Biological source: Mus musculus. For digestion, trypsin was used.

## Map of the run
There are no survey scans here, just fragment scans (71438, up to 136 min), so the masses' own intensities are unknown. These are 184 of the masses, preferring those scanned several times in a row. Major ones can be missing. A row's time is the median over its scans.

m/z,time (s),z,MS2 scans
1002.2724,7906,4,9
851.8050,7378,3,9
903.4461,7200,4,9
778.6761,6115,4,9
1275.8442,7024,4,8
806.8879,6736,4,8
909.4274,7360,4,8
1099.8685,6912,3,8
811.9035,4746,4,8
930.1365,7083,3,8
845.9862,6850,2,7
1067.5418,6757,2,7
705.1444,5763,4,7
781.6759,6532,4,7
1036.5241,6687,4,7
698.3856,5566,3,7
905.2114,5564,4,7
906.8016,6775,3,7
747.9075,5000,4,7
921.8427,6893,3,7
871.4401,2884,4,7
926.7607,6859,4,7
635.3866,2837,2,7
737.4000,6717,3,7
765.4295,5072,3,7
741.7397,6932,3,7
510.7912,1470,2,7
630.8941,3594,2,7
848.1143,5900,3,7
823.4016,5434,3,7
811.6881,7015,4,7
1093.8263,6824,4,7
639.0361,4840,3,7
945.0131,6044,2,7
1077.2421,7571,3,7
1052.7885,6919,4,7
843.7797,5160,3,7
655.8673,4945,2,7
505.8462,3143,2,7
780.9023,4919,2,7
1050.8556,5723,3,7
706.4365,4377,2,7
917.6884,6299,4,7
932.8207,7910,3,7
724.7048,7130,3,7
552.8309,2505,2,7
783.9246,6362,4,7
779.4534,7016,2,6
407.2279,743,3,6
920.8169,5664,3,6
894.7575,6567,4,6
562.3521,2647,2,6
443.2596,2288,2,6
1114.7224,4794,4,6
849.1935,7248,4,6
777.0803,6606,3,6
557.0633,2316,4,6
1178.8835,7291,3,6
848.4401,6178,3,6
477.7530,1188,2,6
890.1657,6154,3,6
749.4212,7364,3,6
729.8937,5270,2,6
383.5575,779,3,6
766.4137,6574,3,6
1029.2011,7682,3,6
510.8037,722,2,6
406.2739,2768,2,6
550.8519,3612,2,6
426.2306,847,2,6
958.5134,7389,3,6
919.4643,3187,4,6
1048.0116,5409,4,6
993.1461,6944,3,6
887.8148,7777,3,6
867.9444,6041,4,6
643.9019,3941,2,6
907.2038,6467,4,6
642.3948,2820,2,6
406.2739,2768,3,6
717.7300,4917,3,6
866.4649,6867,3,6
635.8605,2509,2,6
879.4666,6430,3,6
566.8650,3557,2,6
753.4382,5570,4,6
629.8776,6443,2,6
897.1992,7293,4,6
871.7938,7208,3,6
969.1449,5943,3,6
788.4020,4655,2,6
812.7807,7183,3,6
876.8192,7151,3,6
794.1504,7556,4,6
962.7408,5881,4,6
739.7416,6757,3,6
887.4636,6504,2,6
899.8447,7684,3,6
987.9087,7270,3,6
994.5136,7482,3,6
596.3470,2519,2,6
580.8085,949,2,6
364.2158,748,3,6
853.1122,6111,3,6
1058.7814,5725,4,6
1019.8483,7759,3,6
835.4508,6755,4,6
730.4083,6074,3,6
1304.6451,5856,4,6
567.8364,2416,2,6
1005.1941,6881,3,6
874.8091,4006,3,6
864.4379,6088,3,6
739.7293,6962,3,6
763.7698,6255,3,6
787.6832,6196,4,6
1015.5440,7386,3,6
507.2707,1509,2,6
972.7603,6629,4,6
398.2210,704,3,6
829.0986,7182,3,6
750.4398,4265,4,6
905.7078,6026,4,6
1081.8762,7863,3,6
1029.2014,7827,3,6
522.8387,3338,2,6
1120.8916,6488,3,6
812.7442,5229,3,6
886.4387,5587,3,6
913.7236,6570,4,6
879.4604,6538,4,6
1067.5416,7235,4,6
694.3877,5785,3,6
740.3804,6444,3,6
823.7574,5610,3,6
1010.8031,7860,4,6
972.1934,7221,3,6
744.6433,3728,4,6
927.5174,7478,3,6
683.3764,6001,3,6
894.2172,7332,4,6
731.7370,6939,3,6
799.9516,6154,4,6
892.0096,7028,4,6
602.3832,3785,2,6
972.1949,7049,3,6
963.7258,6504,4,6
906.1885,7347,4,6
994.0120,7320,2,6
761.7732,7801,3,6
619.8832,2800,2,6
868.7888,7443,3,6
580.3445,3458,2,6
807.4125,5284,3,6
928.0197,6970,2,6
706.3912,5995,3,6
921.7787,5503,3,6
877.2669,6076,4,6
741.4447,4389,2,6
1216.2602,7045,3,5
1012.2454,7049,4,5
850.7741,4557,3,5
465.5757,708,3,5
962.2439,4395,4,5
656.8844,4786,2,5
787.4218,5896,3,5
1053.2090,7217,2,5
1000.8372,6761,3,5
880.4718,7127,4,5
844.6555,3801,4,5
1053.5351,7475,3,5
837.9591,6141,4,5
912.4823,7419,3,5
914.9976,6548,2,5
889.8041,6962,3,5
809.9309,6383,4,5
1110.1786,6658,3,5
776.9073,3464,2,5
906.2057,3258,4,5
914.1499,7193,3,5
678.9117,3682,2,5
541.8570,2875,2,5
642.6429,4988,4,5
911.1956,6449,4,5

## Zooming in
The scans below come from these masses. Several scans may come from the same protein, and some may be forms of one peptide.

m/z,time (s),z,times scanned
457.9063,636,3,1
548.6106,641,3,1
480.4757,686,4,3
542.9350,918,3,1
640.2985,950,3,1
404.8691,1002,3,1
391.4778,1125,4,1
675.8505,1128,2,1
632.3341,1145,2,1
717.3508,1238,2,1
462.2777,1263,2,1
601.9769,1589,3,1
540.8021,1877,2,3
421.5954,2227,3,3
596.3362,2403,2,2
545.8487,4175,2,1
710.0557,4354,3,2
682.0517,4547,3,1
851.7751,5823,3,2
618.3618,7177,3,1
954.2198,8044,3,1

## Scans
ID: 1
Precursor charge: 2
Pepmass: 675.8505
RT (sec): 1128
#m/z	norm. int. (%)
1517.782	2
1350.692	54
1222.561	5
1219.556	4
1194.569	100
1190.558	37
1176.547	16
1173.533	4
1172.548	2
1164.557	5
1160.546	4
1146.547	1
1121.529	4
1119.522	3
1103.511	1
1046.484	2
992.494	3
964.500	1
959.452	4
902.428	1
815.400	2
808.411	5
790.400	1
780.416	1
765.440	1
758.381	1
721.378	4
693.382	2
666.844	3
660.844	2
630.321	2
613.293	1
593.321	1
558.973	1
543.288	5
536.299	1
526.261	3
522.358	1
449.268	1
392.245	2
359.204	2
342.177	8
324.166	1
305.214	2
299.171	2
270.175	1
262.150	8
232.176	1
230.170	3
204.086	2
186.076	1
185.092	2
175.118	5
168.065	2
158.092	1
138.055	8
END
Proposed peptide: [TMTpro]-SGSGQSPSPSR
P(correct): 99%
Protein: Hornerin (HRNR, Q86YZ3, Homo sapiens), a common contaminant
Peak identities:
mz,ion
158.092,y1-17
175.118,y1
262.150,y2
305.214,cleaved tag
342.177,y3-17
359.204,y3
392.245,b1
449.268,b2
526.261,y5-17
536.299,b3
543.288,y5
593.321,b4
613.293,y6-17
630.321,y6
666.844,p-18^2+
693.382,a5
721.378,b5
758.381,y7
780.416,a6
790.400,b6-18
808.411,b6
815.400,y8
902.428,y9
959.452,y10
964.500,a8
992.494,b8
1350.692,p

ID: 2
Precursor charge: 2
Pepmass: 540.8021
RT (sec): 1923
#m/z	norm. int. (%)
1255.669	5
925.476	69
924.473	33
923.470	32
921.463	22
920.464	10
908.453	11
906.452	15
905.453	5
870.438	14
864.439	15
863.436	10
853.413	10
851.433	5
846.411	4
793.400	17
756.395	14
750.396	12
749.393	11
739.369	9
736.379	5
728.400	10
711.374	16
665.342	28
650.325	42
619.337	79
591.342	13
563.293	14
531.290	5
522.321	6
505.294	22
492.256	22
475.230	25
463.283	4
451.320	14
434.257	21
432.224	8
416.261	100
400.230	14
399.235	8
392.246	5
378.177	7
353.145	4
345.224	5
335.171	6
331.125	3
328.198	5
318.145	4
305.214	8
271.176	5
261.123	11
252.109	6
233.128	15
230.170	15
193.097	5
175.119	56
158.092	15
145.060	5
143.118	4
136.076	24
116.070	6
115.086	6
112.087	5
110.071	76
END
Proposed peptide: [TMTpro]-SASDAGIR
P(correct): 99%
Protein: SH3 and PX domain-containing protein 2A (Sh3pxd2a, O89032)
Peak identities:
mz,ion
112.087,immonium R-17
158.092,y1-17
175.119,y1
271.176,y2-17
305.214,cleaved tag
328.198,y3-17
331.125,SDAG internal
345.224,y3
392.246,b1
399.235,y4-17
416.261,y4
463.283,b2
522.321,a3
531.290,y5
665.342,b4
736.379,b5
793.400,b6
Probable co-eluting peptide: [TMTpro]-EANHNVSAPYGR (3+), giving y4 492.256, b2 505.294, y5 563.293, b3 619.337, y6 650.325, y7 749.393, b4 756.395, y8 863.436, b5 870.438

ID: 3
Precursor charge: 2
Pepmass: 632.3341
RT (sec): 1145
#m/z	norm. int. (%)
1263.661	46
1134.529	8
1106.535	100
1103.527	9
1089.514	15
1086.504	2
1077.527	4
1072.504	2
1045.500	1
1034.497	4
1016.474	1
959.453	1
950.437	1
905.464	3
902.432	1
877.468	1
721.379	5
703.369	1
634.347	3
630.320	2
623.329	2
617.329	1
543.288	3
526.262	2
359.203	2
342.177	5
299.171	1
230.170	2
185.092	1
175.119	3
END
Relative to scan 1, the neutral mass is about 87.03 Da lighter. Shared peaks include that scan's y1, y3, y5, y6 and y9. Moved by the same mass: that scan's b5 to 634.347 (b4 here), b6 to 721.379 (b5 here), b8 to 905.464 (b7 here).
Proposed peptide: [TMTpro]-GSGQSPSPSR
P(correct): 99%
Protein: Hornerin (HRNR, Q86YZ3, Homo sapiens), a common contaminant
Peak identities:
mz,ion
175.119,y1
342.177,y3-17
359.203,y3
526.262,y5-17
543.288,y5
623.329,p-18^2+
630.320,y6
634.347,b4
703.369,b5-18
721.379,b5
877.468,a7
902.432,y9
905.464,b7
1263.661,p

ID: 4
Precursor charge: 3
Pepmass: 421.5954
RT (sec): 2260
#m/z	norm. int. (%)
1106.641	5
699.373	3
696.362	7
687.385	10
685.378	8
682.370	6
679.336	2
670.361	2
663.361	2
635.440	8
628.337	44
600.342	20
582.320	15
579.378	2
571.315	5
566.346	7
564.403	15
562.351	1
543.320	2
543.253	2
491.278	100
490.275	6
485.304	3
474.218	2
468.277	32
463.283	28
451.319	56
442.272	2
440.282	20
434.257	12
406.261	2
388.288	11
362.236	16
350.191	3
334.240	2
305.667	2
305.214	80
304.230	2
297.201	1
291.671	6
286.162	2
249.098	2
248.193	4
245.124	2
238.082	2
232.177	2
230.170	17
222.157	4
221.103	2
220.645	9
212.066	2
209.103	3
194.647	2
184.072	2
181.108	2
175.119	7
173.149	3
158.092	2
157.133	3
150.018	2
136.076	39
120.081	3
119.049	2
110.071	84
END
Proposed peptide: no confident match

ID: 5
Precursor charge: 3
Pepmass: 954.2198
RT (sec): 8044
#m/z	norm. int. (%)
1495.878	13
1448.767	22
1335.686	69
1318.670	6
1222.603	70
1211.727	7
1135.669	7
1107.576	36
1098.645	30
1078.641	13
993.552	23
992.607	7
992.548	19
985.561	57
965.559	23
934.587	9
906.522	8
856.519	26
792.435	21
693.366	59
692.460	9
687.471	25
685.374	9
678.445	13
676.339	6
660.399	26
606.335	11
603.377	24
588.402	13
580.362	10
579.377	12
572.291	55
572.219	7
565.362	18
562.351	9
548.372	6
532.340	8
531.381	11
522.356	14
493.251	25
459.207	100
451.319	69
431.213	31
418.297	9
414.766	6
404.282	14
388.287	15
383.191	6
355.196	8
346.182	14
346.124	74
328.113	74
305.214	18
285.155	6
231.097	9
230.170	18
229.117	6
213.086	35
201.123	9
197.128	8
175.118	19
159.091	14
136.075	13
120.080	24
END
Proposed peptide: [TMTpro]-NLAGPVEIIGNIMEISNLLNK[TMTpro]
P(correct): 98%
Protein: SH3 and PX domain-containing protein 2A (Sh3pxd2a, O89032)
Peak identities:
mz,ion
285.155,IGN internal
305.214,cleaved tag
383.191,GPVE internal
451.319,y1
532.340,b2
565.362,y2
603.377,b3
660.399,b4
678.445,y3
856.519,b6
985.561,b7
992.607,y6
1098.645,b8
1211.727,b9
1495.878,b12

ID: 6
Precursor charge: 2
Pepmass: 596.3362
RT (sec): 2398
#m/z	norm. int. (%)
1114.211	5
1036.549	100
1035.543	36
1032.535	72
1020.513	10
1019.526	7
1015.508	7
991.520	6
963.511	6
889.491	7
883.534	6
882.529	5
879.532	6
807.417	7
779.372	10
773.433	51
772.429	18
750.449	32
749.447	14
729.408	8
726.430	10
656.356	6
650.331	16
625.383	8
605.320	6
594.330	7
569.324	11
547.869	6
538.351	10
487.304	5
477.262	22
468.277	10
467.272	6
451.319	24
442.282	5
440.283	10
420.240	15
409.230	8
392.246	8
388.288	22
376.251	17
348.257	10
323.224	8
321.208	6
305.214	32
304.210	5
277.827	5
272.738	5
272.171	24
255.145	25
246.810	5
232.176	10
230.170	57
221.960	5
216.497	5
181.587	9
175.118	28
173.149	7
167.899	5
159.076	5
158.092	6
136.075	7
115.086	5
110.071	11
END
Proposed peptide: [TMTpro]-DGQTTLPR
P(correct): 98%
Protein: Ribosomal RNA processing protein 1 homolog B (Rrp1b, Q91YK2)
Peak identities:
mz,ion
158.092,y1-17
175.118,y1
255.145,y2-17
272.171,y2
305.214,cleaved tag
392.246,a1
420.240,b1
477.262,b2
605.320,b3
772.429,y7
807.417,b5

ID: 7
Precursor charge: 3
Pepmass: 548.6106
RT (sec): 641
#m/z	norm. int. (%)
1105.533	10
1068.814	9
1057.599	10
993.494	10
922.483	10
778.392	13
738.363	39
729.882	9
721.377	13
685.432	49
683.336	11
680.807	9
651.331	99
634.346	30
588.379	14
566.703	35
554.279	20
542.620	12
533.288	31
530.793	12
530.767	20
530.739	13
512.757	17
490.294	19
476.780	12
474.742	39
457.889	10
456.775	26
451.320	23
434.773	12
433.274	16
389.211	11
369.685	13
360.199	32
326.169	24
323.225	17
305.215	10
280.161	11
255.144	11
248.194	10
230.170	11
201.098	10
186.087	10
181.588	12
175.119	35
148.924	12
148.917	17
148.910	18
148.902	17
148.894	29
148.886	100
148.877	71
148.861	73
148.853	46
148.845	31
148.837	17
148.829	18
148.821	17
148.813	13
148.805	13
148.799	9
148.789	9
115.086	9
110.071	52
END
Proposed peptide: [TMTpro]-QGSGSGQSPGHGQR
P(correct): 99%
Protein: Hornerin (HRNR, Q86YZ3, Homo sapiens), a common contaminant
Peak identities:
mz,ion
110.071,immonium H
175.119,y1
305.215,cleaved tag
326.169,y6^2+
360.199,y3
369.685,y7^2+
433.274,b1
490.294,b2
554.279,y5
634.346,b4
651.331,y6
721.377,b5
738.363,y7
993.494,b8

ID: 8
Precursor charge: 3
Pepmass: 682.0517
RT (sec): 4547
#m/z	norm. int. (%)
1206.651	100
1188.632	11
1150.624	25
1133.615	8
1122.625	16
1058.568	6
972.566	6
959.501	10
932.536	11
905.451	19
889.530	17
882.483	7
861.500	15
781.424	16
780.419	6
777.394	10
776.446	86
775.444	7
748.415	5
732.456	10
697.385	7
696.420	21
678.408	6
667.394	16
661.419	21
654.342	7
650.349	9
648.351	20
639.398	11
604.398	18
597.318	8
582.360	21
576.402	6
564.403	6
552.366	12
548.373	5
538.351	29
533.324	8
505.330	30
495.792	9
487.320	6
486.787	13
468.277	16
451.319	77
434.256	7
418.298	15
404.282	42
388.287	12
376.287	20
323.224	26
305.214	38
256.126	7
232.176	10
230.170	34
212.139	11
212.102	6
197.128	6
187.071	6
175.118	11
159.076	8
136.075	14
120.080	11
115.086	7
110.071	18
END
Proposed peptide: [TMTpro]-ISVGAEAPSM[Oxidation]IDTK[TMTpro] via the M+1 peak
P(correct): 85%
Other contenders: [TMTpro]-ISVGAEAP[Oxidation]SMIDTK[TMTpro] via the M+1 peak (confidence 15%)
Protein: 5-oxoprolinase (Oplah, Q8K010)
Peak identities (first sequence):
mz,ion
305.214,cleaved tag
418.298,b1
451.319,y1
487.320,b2-18
505.330,b2
552.366,y2
576.402,a3
604.398,b3
661.419,b4
667.394,y3
732.456,b5
861.500,b6
932.536,b7

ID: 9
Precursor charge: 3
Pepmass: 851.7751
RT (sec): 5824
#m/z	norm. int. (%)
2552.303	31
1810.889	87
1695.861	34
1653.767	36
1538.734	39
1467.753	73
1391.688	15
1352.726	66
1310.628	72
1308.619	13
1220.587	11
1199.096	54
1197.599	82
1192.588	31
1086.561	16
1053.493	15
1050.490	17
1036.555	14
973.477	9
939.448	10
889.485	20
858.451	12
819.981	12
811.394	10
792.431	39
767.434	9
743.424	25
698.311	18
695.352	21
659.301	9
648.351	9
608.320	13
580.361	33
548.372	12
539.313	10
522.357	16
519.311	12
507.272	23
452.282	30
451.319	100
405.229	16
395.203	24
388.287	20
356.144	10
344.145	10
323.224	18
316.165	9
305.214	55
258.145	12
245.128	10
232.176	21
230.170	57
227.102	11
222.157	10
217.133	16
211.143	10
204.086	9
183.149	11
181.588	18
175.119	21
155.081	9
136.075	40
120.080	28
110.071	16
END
Proposed peptide: [TMTpro]-FSNRPFALDDLDDYEK[TMTpro]
P(correct): 99%
Protein: Tubulin--tyrosine ligase-like protein 12 (Ttll12, Q3UDE2)
Peak identities:
mz,ion
120.080,immonium F
136.075,immonium Y
217.133,PF-28 internal
245.128,PF internal
305.214,cleaved tag
316.165,PFA internal
344.145,LDD internal
405.229,b4^2+
451.319,y1
452.282,b1
539.313,b2
580.361,y2
659.301,PFALDD internal
743.424,y3
792.431,b4-17
858.451,y4
889.485,b5-17
973.477,y5
1036.555,b6-17
1086.561,y6
1352.726,b9
1467.753,b10
1695.861,b12
1810.889,b13

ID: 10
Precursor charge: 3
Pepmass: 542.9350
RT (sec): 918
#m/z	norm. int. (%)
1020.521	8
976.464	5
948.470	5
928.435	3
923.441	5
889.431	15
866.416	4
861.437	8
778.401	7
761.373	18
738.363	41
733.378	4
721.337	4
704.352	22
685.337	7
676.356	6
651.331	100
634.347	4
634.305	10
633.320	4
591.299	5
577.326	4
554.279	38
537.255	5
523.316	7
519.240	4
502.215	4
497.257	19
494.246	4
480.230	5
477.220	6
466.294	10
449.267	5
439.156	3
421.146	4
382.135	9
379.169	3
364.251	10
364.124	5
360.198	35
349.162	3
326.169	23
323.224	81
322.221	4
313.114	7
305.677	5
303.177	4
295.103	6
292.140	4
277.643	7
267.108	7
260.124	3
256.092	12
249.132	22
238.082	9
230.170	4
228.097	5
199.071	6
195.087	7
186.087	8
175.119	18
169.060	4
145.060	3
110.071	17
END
Proposed peptide: unidentified

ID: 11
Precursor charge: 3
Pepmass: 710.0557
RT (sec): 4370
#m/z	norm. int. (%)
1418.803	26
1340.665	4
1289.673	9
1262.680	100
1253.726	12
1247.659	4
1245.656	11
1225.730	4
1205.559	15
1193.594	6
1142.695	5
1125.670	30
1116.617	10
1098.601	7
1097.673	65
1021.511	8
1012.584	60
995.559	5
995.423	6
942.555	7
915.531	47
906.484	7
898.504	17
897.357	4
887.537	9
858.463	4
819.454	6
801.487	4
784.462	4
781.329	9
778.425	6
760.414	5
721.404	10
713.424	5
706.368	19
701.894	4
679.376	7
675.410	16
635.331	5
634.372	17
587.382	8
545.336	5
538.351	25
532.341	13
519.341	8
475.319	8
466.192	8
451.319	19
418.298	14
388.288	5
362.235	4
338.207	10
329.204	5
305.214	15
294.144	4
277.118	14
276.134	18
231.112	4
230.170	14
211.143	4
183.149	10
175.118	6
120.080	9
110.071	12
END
Proposed peptide: [TMTpro]-ITDSGQDTAFLHSK[TMTpro]
P(correct): 99%
Protein: Zinc finger CCCH-type antiviral protein 1 (Zc3hav1, Q3UPF5)
Peak identities:
mz,ion
110.071,immonium H
120.080,immonium F
305.214,cleaved tag
329.204,y3-18^2+
338.207,y3^2+
418.298,b1
451.319,y1
519.341,b2
538.351,y2
634.372,b3
675.410,y3
721.404,b4
760.414,b5-18
778.425,b5
906.484,b6
1021.511,b7
1193.594,b9
1340.665,b10

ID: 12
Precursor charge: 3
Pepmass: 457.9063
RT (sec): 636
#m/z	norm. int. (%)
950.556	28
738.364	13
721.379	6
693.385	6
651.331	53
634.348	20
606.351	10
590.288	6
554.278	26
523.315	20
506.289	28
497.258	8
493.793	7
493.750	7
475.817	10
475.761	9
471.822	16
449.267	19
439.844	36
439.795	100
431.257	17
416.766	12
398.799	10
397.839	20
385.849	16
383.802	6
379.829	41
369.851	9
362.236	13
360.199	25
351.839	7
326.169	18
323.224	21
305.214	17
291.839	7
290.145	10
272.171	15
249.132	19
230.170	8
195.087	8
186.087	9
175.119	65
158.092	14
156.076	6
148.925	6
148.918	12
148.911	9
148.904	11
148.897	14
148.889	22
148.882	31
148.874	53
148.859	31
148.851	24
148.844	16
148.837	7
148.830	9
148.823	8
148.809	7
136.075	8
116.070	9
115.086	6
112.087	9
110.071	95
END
Against scan 7, this peptide measures about 272.11 Da lighter. Recurring here: that scan's y1, y3, y5, y6, y6^2+ and y7. Moved by the same mass: scan 7's b4 to 362.236 (b1 here), b5 to 449.267 (b2 here), b8 to 721.379 (b5 here).
Proposed peptide: [TMTpro]-GSGQSPGHGQR
P(correct): 99%
Protein: Hornerin (HRNR, Q86YZ3, Homo sapiens), a common contaminant
Peak identities:
mz,ion
110.071,immonium H
112.087,immonium R-17
158.092,y1-17
175.119,y1
249.132,y4^2+
305.214,cleaved tag
326.169,y6^2+
360.199,y3
362.236,b1
431.257,b2-18
449.267,b2
497.258,y4
506.289,b3
554.278,y5
590.288,b10-18^2+
606.351,a4
634.348,b4
651.331,y6
693.385,a5
721.379,b5
738.364,y7

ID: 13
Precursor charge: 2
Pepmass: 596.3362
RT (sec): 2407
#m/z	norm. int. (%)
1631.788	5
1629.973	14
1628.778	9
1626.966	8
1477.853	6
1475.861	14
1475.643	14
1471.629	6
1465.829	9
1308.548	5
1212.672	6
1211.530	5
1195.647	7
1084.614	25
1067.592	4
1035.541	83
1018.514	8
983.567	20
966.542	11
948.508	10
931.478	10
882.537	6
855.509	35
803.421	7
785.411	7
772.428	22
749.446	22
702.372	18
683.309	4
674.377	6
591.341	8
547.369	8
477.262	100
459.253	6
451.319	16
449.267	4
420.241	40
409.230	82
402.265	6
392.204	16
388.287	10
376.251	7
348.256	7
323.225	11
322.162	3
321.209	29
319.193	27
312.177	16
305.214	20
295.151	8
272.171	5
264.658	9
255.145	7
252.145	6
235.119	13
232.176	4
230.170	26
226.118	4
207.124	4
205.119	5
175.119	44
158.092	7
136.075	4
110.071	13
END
Same precursor as scan 6 and at about the same time. Recurring here: that scan's b1, b2, y1, y2 and y7.
Proposed peptide: [TMTpro]-DGQTTLPR
P(correct): 95%
Protein: Ribosomal RNA processing protein 1 homolog B (Rrp1b, Q91YK2)
Peak identities:
mz,ion
158.092,y1-17
175.119,y1
255.145,y2-17
272.171,y2
305.214,cleaved tag
420.241,b1
449.267,a2
459.253,b2-18
477.262,b2
772.428,y7

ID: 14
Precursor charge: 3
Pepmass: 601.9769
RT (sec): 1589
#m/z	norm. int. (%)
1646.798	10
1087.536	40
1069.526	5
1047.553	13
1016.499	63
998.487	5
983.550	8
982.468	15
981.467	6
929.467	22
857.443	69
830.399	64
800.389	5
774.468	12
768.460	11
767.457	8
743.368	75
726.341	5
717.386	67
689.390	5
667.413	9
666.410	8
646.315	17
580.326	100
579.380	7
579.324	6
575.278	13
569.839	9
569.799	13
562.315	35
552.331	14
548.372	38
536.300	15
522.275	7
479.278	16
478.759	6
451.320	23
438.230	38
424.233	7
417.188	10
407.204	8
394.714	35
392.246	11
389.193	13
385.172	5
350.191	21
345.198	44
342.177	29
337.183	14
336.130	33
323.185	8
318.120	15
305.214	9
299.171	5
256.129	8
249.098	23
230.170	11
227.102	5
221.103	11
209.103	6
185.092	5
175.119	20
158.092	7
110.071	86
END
Proposed peptide: [TMTpro]-SSTHASVSPASEPSR
P(correct): 99%
Protein: Zinc finger CCCH-type antiviral protein 1 (Zc3hav1, Q3UPF5)
Peak identities:
mz,ion
110.071,immonium H
158.092,y1-17
175.119,y1
185.092,SP internal
209.103,HA internal
227.102,EP internal
256.129,SPA internal
305.214,cleaved tag
342.177,y3-17
350.191,b4-18^2+
385.172,PASE internal
392.246,b1
394.714,b5^2+
438.230,b6^2+
478.759,b7-18^2+
479.278,b2
522.275,b8-18^2+
552.331,a3
562.315,b3-18
575.278,y5
580.326,b3
646.315,y6
689.390,a4
717.386,b4
726.341,y7-17
743.368,y7
830.399,y8
857.443,b6-18
929.467,y9
998.487,y10-18
1016.499,y10
1069.526,y11-18
1087.536,y11

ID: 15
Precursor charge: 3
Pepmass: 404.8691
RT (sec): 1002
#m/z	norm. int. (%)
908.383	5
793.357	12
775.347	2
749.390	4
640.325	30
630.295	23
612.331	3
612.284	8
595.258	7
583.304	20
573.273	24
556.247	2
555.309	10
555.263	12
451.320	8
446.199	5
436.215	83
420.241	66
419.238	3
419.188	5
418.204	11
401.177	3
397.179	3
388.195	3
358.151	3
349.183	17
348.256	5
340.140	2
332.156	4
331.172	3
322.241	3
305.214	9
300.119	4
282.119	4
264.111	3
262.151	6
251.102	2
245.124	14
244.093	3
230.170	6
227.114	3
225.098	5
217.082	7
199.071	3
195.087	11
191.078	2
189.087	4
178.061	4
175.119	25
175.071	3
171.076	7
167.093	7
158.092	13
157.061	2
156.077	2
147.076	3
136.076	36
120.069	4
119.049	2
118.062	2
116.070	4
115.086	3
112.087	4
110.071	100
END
Proposed peptide: [TMTpro]-DYGHSSSR
P(correct): 99%
Protein: RNA-binding motif protein, X chromosome (Rbmx, Q9WV02)
Peak identities:
mz,ion
110.071,immonium H
112.087,immonium R-17
136.076,immonium Y
147.076,SS-28 internal
157.061,SS-18 internal
158.092,y1-17
167.093,GH-28 internal
175.071,SS internal
175.119,y1
195.087,GH internal
225.098,HS internal
245.124,y2-17
262.151,y2
264.111,GHS-18 internal
282.119,GHS internal
305.214,cleaved tag
331.172,y3-18
332.156,y3-17
349.183,y3
358.151,YGH internal
397.179,y7^2+
418.204,y4-18
419.188,y4-17
420.241,b1
436.215,y4
555.263,y5-18
555.309,a2
556.247,y5-17
573.273,y5
583.304,b2
612.284,y6-18
612.331,a3
630.295,y6
640.325,b3
775.347,y7-18
793.357,y7

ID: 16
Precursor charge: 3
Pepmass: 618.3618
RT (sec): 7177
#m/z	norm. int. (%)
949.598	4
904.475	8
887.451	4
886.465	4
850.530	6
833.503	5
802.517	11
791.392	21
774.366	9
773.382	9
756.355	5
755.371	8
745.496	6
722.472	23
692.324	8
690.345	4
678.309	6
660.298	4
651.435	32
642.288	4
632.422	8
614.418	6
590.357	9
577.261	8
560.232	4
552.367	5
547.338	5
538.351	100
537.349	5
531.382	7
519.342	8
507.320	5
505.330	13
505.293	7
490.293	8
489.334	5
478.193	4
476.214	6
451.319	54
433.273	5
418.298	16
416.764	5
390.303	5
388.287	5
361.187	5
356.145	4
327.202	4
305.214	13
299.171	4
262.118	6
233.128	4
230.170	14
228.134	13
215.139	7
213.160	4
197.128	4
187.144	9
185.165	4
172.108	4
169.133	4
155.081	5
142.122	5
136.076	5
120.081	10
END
Proposed peptide: LTTDFNVIVQALSK[TMTpro]
P(correct): 99%
Protein: Lupus La protein homolog (Ssb, P32067)
Peak identities:
mz,ion
120.081,immonium F
185.165,VI-28 internal
187.144,a2
197.128,b2-18
213.160,VI internal
215.139,b2
228.134,VQ internal
262.118,FN internal
299.171,VQA internal
305.214,cleaved tag
327.202,NVI internal
361.187,FNV internal
416.764,y5-18^2+
451.319,y1
476.214,DFNV internal
478.193,TDFN internal
538.351,y2
651.435,y3
692.324,b6
722.472,y4
773.382,b7-18
774.366,b7-17
791.392,b7
833.503,y5-17
850.530,y5
886.465,b8-18
887.451,b8-17
904.475,b8
949.598,y6

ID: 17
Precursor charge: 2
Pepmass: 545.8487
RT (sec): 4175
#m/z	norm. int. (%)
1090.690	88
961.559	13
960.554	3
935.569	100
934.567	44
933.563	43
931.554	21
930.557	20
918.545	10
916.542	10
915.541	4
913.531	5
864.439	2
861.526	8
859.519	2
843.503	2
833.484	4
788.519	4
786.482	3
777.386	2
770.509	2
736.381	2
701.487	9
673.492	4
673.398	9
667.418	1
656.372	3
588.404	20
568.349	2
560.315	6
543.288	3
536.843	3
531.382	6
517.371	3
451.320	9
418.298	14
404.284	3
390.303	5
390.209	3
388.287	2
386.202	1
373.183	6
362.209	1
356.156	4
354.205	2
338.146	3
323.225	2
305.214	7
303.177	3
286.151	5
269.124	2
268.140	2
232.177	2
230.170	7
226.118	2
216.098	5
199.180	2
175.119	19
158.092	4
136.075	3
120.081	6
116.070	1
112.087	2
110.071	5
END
Proposed peptide: [TMTpro]-LIGISQR
P(correct): 85%
Other contenders: [TMTpro]-LLGLSQR (confidence 15%)
Protein: Translation initiation factor eIF2 assembly protein (Cdc123, Q8CII2)
Peak identities (first sequence):
mz,ion
112.087,immonium R-17
158.092,y1-17
175.119,y1
286.151,y2-17
303.177,y2
305.214,cleaved tag
373.183,y3-17
386.202,GISQ internal
390.209,y3
390.303,a1
418.298,b1
531.382,b2
536.843,p-18^2+
543.288,y5-17
560.315,y5
588.404,b3
656.372,y6-17
673.398,y6
673.492,a4
701.487,b4
770.509,b5-18
788.519,b5
1090.690,p

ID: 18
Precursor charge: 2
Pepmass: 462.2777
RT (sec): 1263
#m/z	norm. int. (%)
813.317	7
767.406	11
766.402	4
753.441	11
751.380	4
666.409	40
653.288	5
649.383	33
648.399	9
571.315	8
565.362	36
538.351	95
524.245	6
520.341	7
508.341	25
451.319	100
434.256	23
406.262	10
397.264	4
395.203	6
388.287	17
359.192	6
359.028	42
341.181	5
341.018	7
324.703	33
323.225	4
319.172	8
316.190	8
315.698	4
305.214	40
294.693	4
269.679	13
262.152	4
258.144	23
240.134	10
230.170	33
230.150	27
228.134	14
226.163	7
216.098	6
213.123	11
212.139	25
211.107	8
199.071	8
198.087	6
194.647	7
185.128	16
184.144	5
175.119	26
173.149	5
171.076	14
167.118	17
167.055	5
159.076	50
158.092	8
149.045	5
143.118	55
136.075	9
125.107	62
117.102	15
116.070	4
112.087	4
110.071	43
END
Proposed peptide: SAVTGGK[TMTpro]
P(correct): 95%
Protein: Zinc finger CCCH-type antiviral protein 1 (Zc3hav1, Q3UPF5)
Peak identities:
mz,ion
159.076,b2
198.087,TGG-18 internal
216.098,TGG internal
230.150,a3
240.134,b3-18
258.144,b3
305.214,cleaved tag
324.703,y4-18^2+
341.181,b4-18
359.192,b4
451.319,y1
508.341,y2
565.362,y3
648.399,y4-18
649.383,y4-17
666.409,y4

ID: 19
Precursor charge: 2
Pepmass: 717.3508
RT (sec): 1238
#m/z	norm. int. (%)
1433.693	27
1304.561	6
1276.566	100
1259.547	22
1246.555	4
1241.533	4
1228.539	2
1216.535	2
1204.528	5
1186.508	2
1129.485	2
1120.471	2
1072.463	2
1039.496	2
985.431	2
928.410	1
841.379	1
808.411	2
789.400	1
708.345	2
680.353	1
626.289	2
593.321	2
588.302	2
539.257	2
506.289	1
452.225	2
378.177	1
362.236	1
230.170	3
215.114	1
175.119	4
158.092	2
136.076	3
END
Proposed peptide: [TMTpro]-GSGSSQSSGYGR
P(correct): 99%
Protein: Hornerin (HRNR, Q86YZ3, Homo sapiens), a common contaminant
Peak identities:
mz,ion
136.076,immonium Y
158.092,y1-17
175.119,y1
215.114,y2-17
362.236,b1
378.177,y3-17
452.225,y4
506.289,b3
539.257,y5
593.321,b4
626.289,y6
680.353,b5
708.345,p-18^2+
808.411,b6
841.379,y8
928.410,y9
985.431,y10
1039.496,b9
1072.463,y11
1433.693,p

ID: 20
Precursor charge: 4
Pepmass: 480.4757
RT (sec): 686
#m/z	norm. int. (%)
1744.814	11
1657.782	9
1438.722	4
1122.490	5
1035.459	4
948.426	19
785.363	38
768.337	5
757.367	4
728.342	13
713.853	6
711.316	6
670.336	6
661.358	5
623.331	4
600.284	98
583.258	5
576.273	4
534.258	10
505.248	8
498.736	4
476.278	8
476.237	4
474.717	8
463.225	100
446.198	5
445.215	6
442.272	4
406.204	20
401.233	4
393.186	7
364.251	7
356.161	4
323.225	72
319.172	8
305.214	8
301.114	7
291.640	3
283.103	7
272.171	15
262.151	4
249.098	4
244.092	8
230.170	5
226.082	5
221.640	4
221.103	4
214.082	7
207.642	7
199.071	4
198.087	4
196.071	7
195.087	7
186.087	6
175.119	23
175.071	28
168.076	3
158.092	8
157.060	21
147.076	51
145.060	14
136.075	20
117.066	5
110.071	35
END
Proposed peptide: [TMTpro]-SSSGSSSSYGQHGSGSR
P(correct): 99%
Protein: Hornerin (HRNR, Q86YZ3, Homo sapiens), a common contaminant
Peak identities:
mz,ion
110.071,immonium H
117.066,SG-28 internal
136.075,immonium Y
145.060,SG internal
147.076,SS-28 internal
157.060,SS-18 internal
158.092,y1-17
175.071,SS internal
175.119,y1
186.087,GQ internal
195.087,HG internal
262.151,y2
291.640,y6-18^2+
305.214,cleaved tag
319.172,y3
356.161,y7-17^2+
364.251,a1
393.186,y8^2+
406.204,y4
445.215,y5-18
446.198,y5-17
463.225,y5
474.717,y9^2+
583.258,y6-17
600.284,y6
623.331,b4
711.316,y7-17
728.342,y7
768.337,y8-17
785.363,y8
948.426,y9
1035.459,y10
1122.490,y11

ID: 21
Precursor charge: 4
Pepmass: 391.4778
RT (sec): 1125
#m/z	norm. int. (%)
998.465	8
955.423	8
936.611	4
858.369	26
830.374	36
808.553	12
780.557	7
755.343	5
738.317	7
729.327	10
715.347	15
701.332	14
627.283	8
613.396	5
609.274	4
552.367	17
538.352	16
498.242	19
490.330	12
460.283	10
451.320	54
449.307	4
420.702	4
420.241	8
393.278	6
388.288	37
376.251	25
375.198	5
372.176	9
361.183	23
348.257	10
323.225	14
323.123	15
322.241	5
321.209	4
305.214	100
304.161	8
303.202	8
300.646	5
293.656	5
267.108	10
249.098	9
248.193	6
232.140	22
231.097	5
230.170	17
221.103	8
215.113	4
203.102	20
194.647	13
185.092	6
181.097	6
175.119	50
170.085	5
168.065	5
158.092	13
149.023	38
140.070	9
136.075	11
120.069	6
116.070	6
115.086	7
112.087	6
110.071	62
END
Proposed peptide: [TMTpro]-AK[TMTpro]QEHEGR
P(correct): 99%
Protein: Lupus La protein homolog (Ssb, P32067)
Peak identities:
mz,ion
110.071,immonium H
112.087,immonium R-17
158.092,y1-17
175.119,y1
181.097,y3^2+
215.113,y2-17
232.140,y2
305.214,cleaved tag
348.257,a1
361.183,y3
376.251,b1
498.242,y4
609.274,y5-18
627.283,y5
738.317,y6-17
755.343,y6
780.557,a2
808.553,b2
936.611,b3

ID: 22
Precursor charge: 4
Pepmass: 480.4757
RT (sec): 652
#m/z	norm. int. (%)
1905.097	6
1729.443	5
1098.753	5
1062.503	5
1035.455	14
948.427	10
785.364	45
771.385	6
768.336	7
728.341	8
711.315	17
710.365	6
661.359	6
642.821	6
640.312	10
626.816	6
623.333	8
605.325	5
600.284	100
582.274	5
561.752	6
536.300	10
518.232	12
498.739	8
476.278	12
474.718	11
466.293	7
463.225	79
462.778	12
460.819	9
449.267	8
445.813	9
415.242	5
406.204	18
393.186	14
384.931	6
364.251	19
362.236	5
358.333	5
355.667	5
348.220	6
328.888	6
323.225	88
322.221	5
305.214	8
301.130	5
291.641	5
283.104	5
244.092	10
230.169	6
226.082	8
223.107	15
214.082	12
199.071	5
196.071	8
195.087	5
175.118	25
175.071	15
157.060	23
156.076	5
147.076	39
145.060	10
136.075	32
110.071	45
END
Same precursor as scan 20. Shared peaks include that scan's y5, y6, y7, y8, y8^2+, y9, y9^2+ and y10.
Proposed peptide: [TMTpro]-SSSGSSSSYGQHGSGSR
P(correct): 99%
Protein: Hornerin (HRNR, Q86YZ3, Homo sapiens), a common contaminant
Peak identities:
mz,ion
110.071,immonium H
136.075,immonium Y
145.060,SG internal
147.076,SS-28 internal
157.060,SS-18 internal
175.071,SS internal
175.118,y1
195.087,HG internal
291.641,y6-18^2+
305.214,cleaved tag
355.667,y7-18^2+
364.251,a1
393.186,y8^2+
406.204,y4
463.225,y5
474.718,y9^2+
518.232,y10^2+
561.752,y11^2+
582.274,y6-18
600.284,y6
605.325,b4-18
623.333,b4
710.365,b5
711.315,y7-17
728.341,y7
768.336,y8-17
785.364,y8
948.427,y9
1035.455,y10

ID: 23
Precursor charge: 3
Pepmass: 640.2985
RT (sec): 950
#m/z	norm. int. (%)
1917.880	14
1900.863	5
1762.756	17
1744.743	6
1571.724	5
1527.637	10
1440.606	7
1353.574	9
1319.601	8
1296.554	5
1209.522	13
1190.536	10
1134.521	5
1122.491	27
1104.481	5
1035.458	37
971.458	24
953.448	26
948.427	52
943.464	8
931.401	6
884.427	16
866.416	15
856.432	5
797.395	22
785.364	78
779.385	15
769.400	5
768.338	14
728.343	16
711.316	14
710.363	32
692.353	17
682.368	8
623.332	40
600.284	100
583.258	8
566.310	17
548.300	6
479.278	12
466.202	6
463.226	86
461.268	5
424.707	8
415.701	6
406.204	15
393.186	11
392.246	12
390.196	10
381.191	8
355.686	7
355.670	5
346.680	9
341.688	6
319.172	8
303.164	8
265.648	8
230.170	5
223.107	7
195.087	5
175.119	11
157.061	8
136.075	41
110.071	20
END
The same neutral mass as scan 20, at another charge, but 4 min later. Recurring here: scan 20's y5, y6, y7, y8, y8^2+, y9, y10 and y11.
Proposed peptide: [TMTpro]-SSSGSSSSYGQHGSGSR
P(correct): 99%
Protein: Hornerin (HRNR, Q86YZ3, Homo sapiens), a common contaminant
Peak identities:
mz,ion
110.071,immonium H
136.075,immonium Y
175.119,y1
195.087,HG internal
319.172,y3
355.670,y7-18^2+
392.246,b1
393.186,y8^2+
406.204,y4
461.268,b2-18
463.226,y5
466.202,y9-17^2+
479.278,b2
548.300,b3-18
566.310,b3
583.258,y6-17
600.284,y6
623.332,b4
682.368,a5
692.353,b5-18
710.363,b5
711.316,y7-17
728.343,y7
768.338,y8-17
769.400,a6
779.385,b6-18
785.364,y8
797.395,b6
856.432,a7
866.416,b7-18
884.427,b7
931.401,y9-17
943.464,a8
948.427,y9
953.448,b8-18
971.458,b8
1035.458,y10
1104.481,y11-18
1122.491,y11
1134.521,b9
1209.522,y12
1296.554,y13
1319.601,b11
1353.574,y14
1440.606,y15
1527.637,y16

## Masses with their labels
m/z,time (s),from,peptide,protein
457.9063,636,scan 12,[TMTpro]-GSGQSPGHGQR,"HRNR of Homo sapiens, a contaminant"
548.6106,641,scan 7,[TMTpro]-QGSGSGQSPGHGQR,"HRNR of Homo sapiens, a contaminant"
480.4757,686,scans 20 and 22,[TMTpro]-SSSGSSSSYGQHGSGSR,"HRNR of Homo sapiens, a contaminant"
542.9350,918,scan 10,no label,-
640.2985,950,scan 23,[TMTpro]-SSSGSSSSYGQHGSGSR,"HRNR of Homo sapiens, a contaminant"
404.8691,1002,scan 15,[TMTpro]-DYGHSSSR,Rbmx
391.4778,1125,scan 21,[TMTpro]-AK[TMTpro]QEHEGR,Ssb
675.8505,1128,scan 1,[TMTpro]-SGSGQSPSPSR,"HRNR of Homo sapiens, a contaminant"
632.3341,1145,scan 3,[TMTpro]-GSGQSPSPSR,"HRNR of Homo sapiens, a contaminant"
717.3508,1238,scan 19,[TMTpro]-GSGSSQSSGYGR,"HRNR of Homo sapiens, a contaminant"
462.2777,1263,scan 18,SAVTGGK[TMTpro],Zc3hav1
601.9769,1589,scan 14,[TMTpro]-SSTHASVSPASEPSR,Zc3hav1
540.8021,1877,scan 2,[TMTpro]-SASDAGIR,Sh3pxd2a
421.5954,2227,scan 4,no label,-
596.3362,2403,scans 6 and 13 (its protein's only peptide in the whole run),[TMTpro]-DGQTTLPR,Rrp1b (rests on one peptide)
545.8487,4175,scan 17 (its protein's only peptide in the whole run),[TMTpro]-LIGISQR,Cdc123 (rests on one peptide)
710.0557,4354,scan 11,[TMTpro]-ITDSGQDTAFLHSK[TMTpro],Zc3hav1
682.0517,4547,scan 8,[TMTpro]-ISVGAEAPSM[Oxidation]IDTK[TMTpro] via the M+1 peak (site uncertain),Oplah
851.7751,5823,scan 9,[TMTpro]-FSNRPFALDDLDDYEK[TMTpro],Ttll12
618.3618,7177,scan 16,LTTDFNVIVQALSK[TMTpro],Ssb
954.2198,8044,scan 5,[TMTpro]-NLAGPVEIIGNIMEISNLLNK[TMTpro],Sh3pxd2a

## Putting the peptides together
- Scans 1, 3, 7, 12, 19, 20, 22 and 23: 6 peptides of Hornerin (HRNR, Q86YZ3, Homo sapiens), a common contaminant. These scans cover residues 275-291, 419-429, 535-545 and 1106-1131 of its 2850 residues.
- Scans 2 and 5: 2 peptides of SH3 and PX domain-containing protein 2A (Sh3pxd2a, O89032). These scans cover residues 333-353 and 719-726 of its 1124 residues.
- Scans 11, 14 and 18: 3 peptides of Zinc finger CCCH-type antiviral protein 1 (Zc3hav1, Q3UPF5). These scans cover residues 444-457, 498-504 and 557-571 of its 946 residues.
- Scans 16 and 21: 2 peptides of Lupus La protein homolog (Ssb, P32067). These scans cover residues 61-74 and 207-214 of its 415 residues.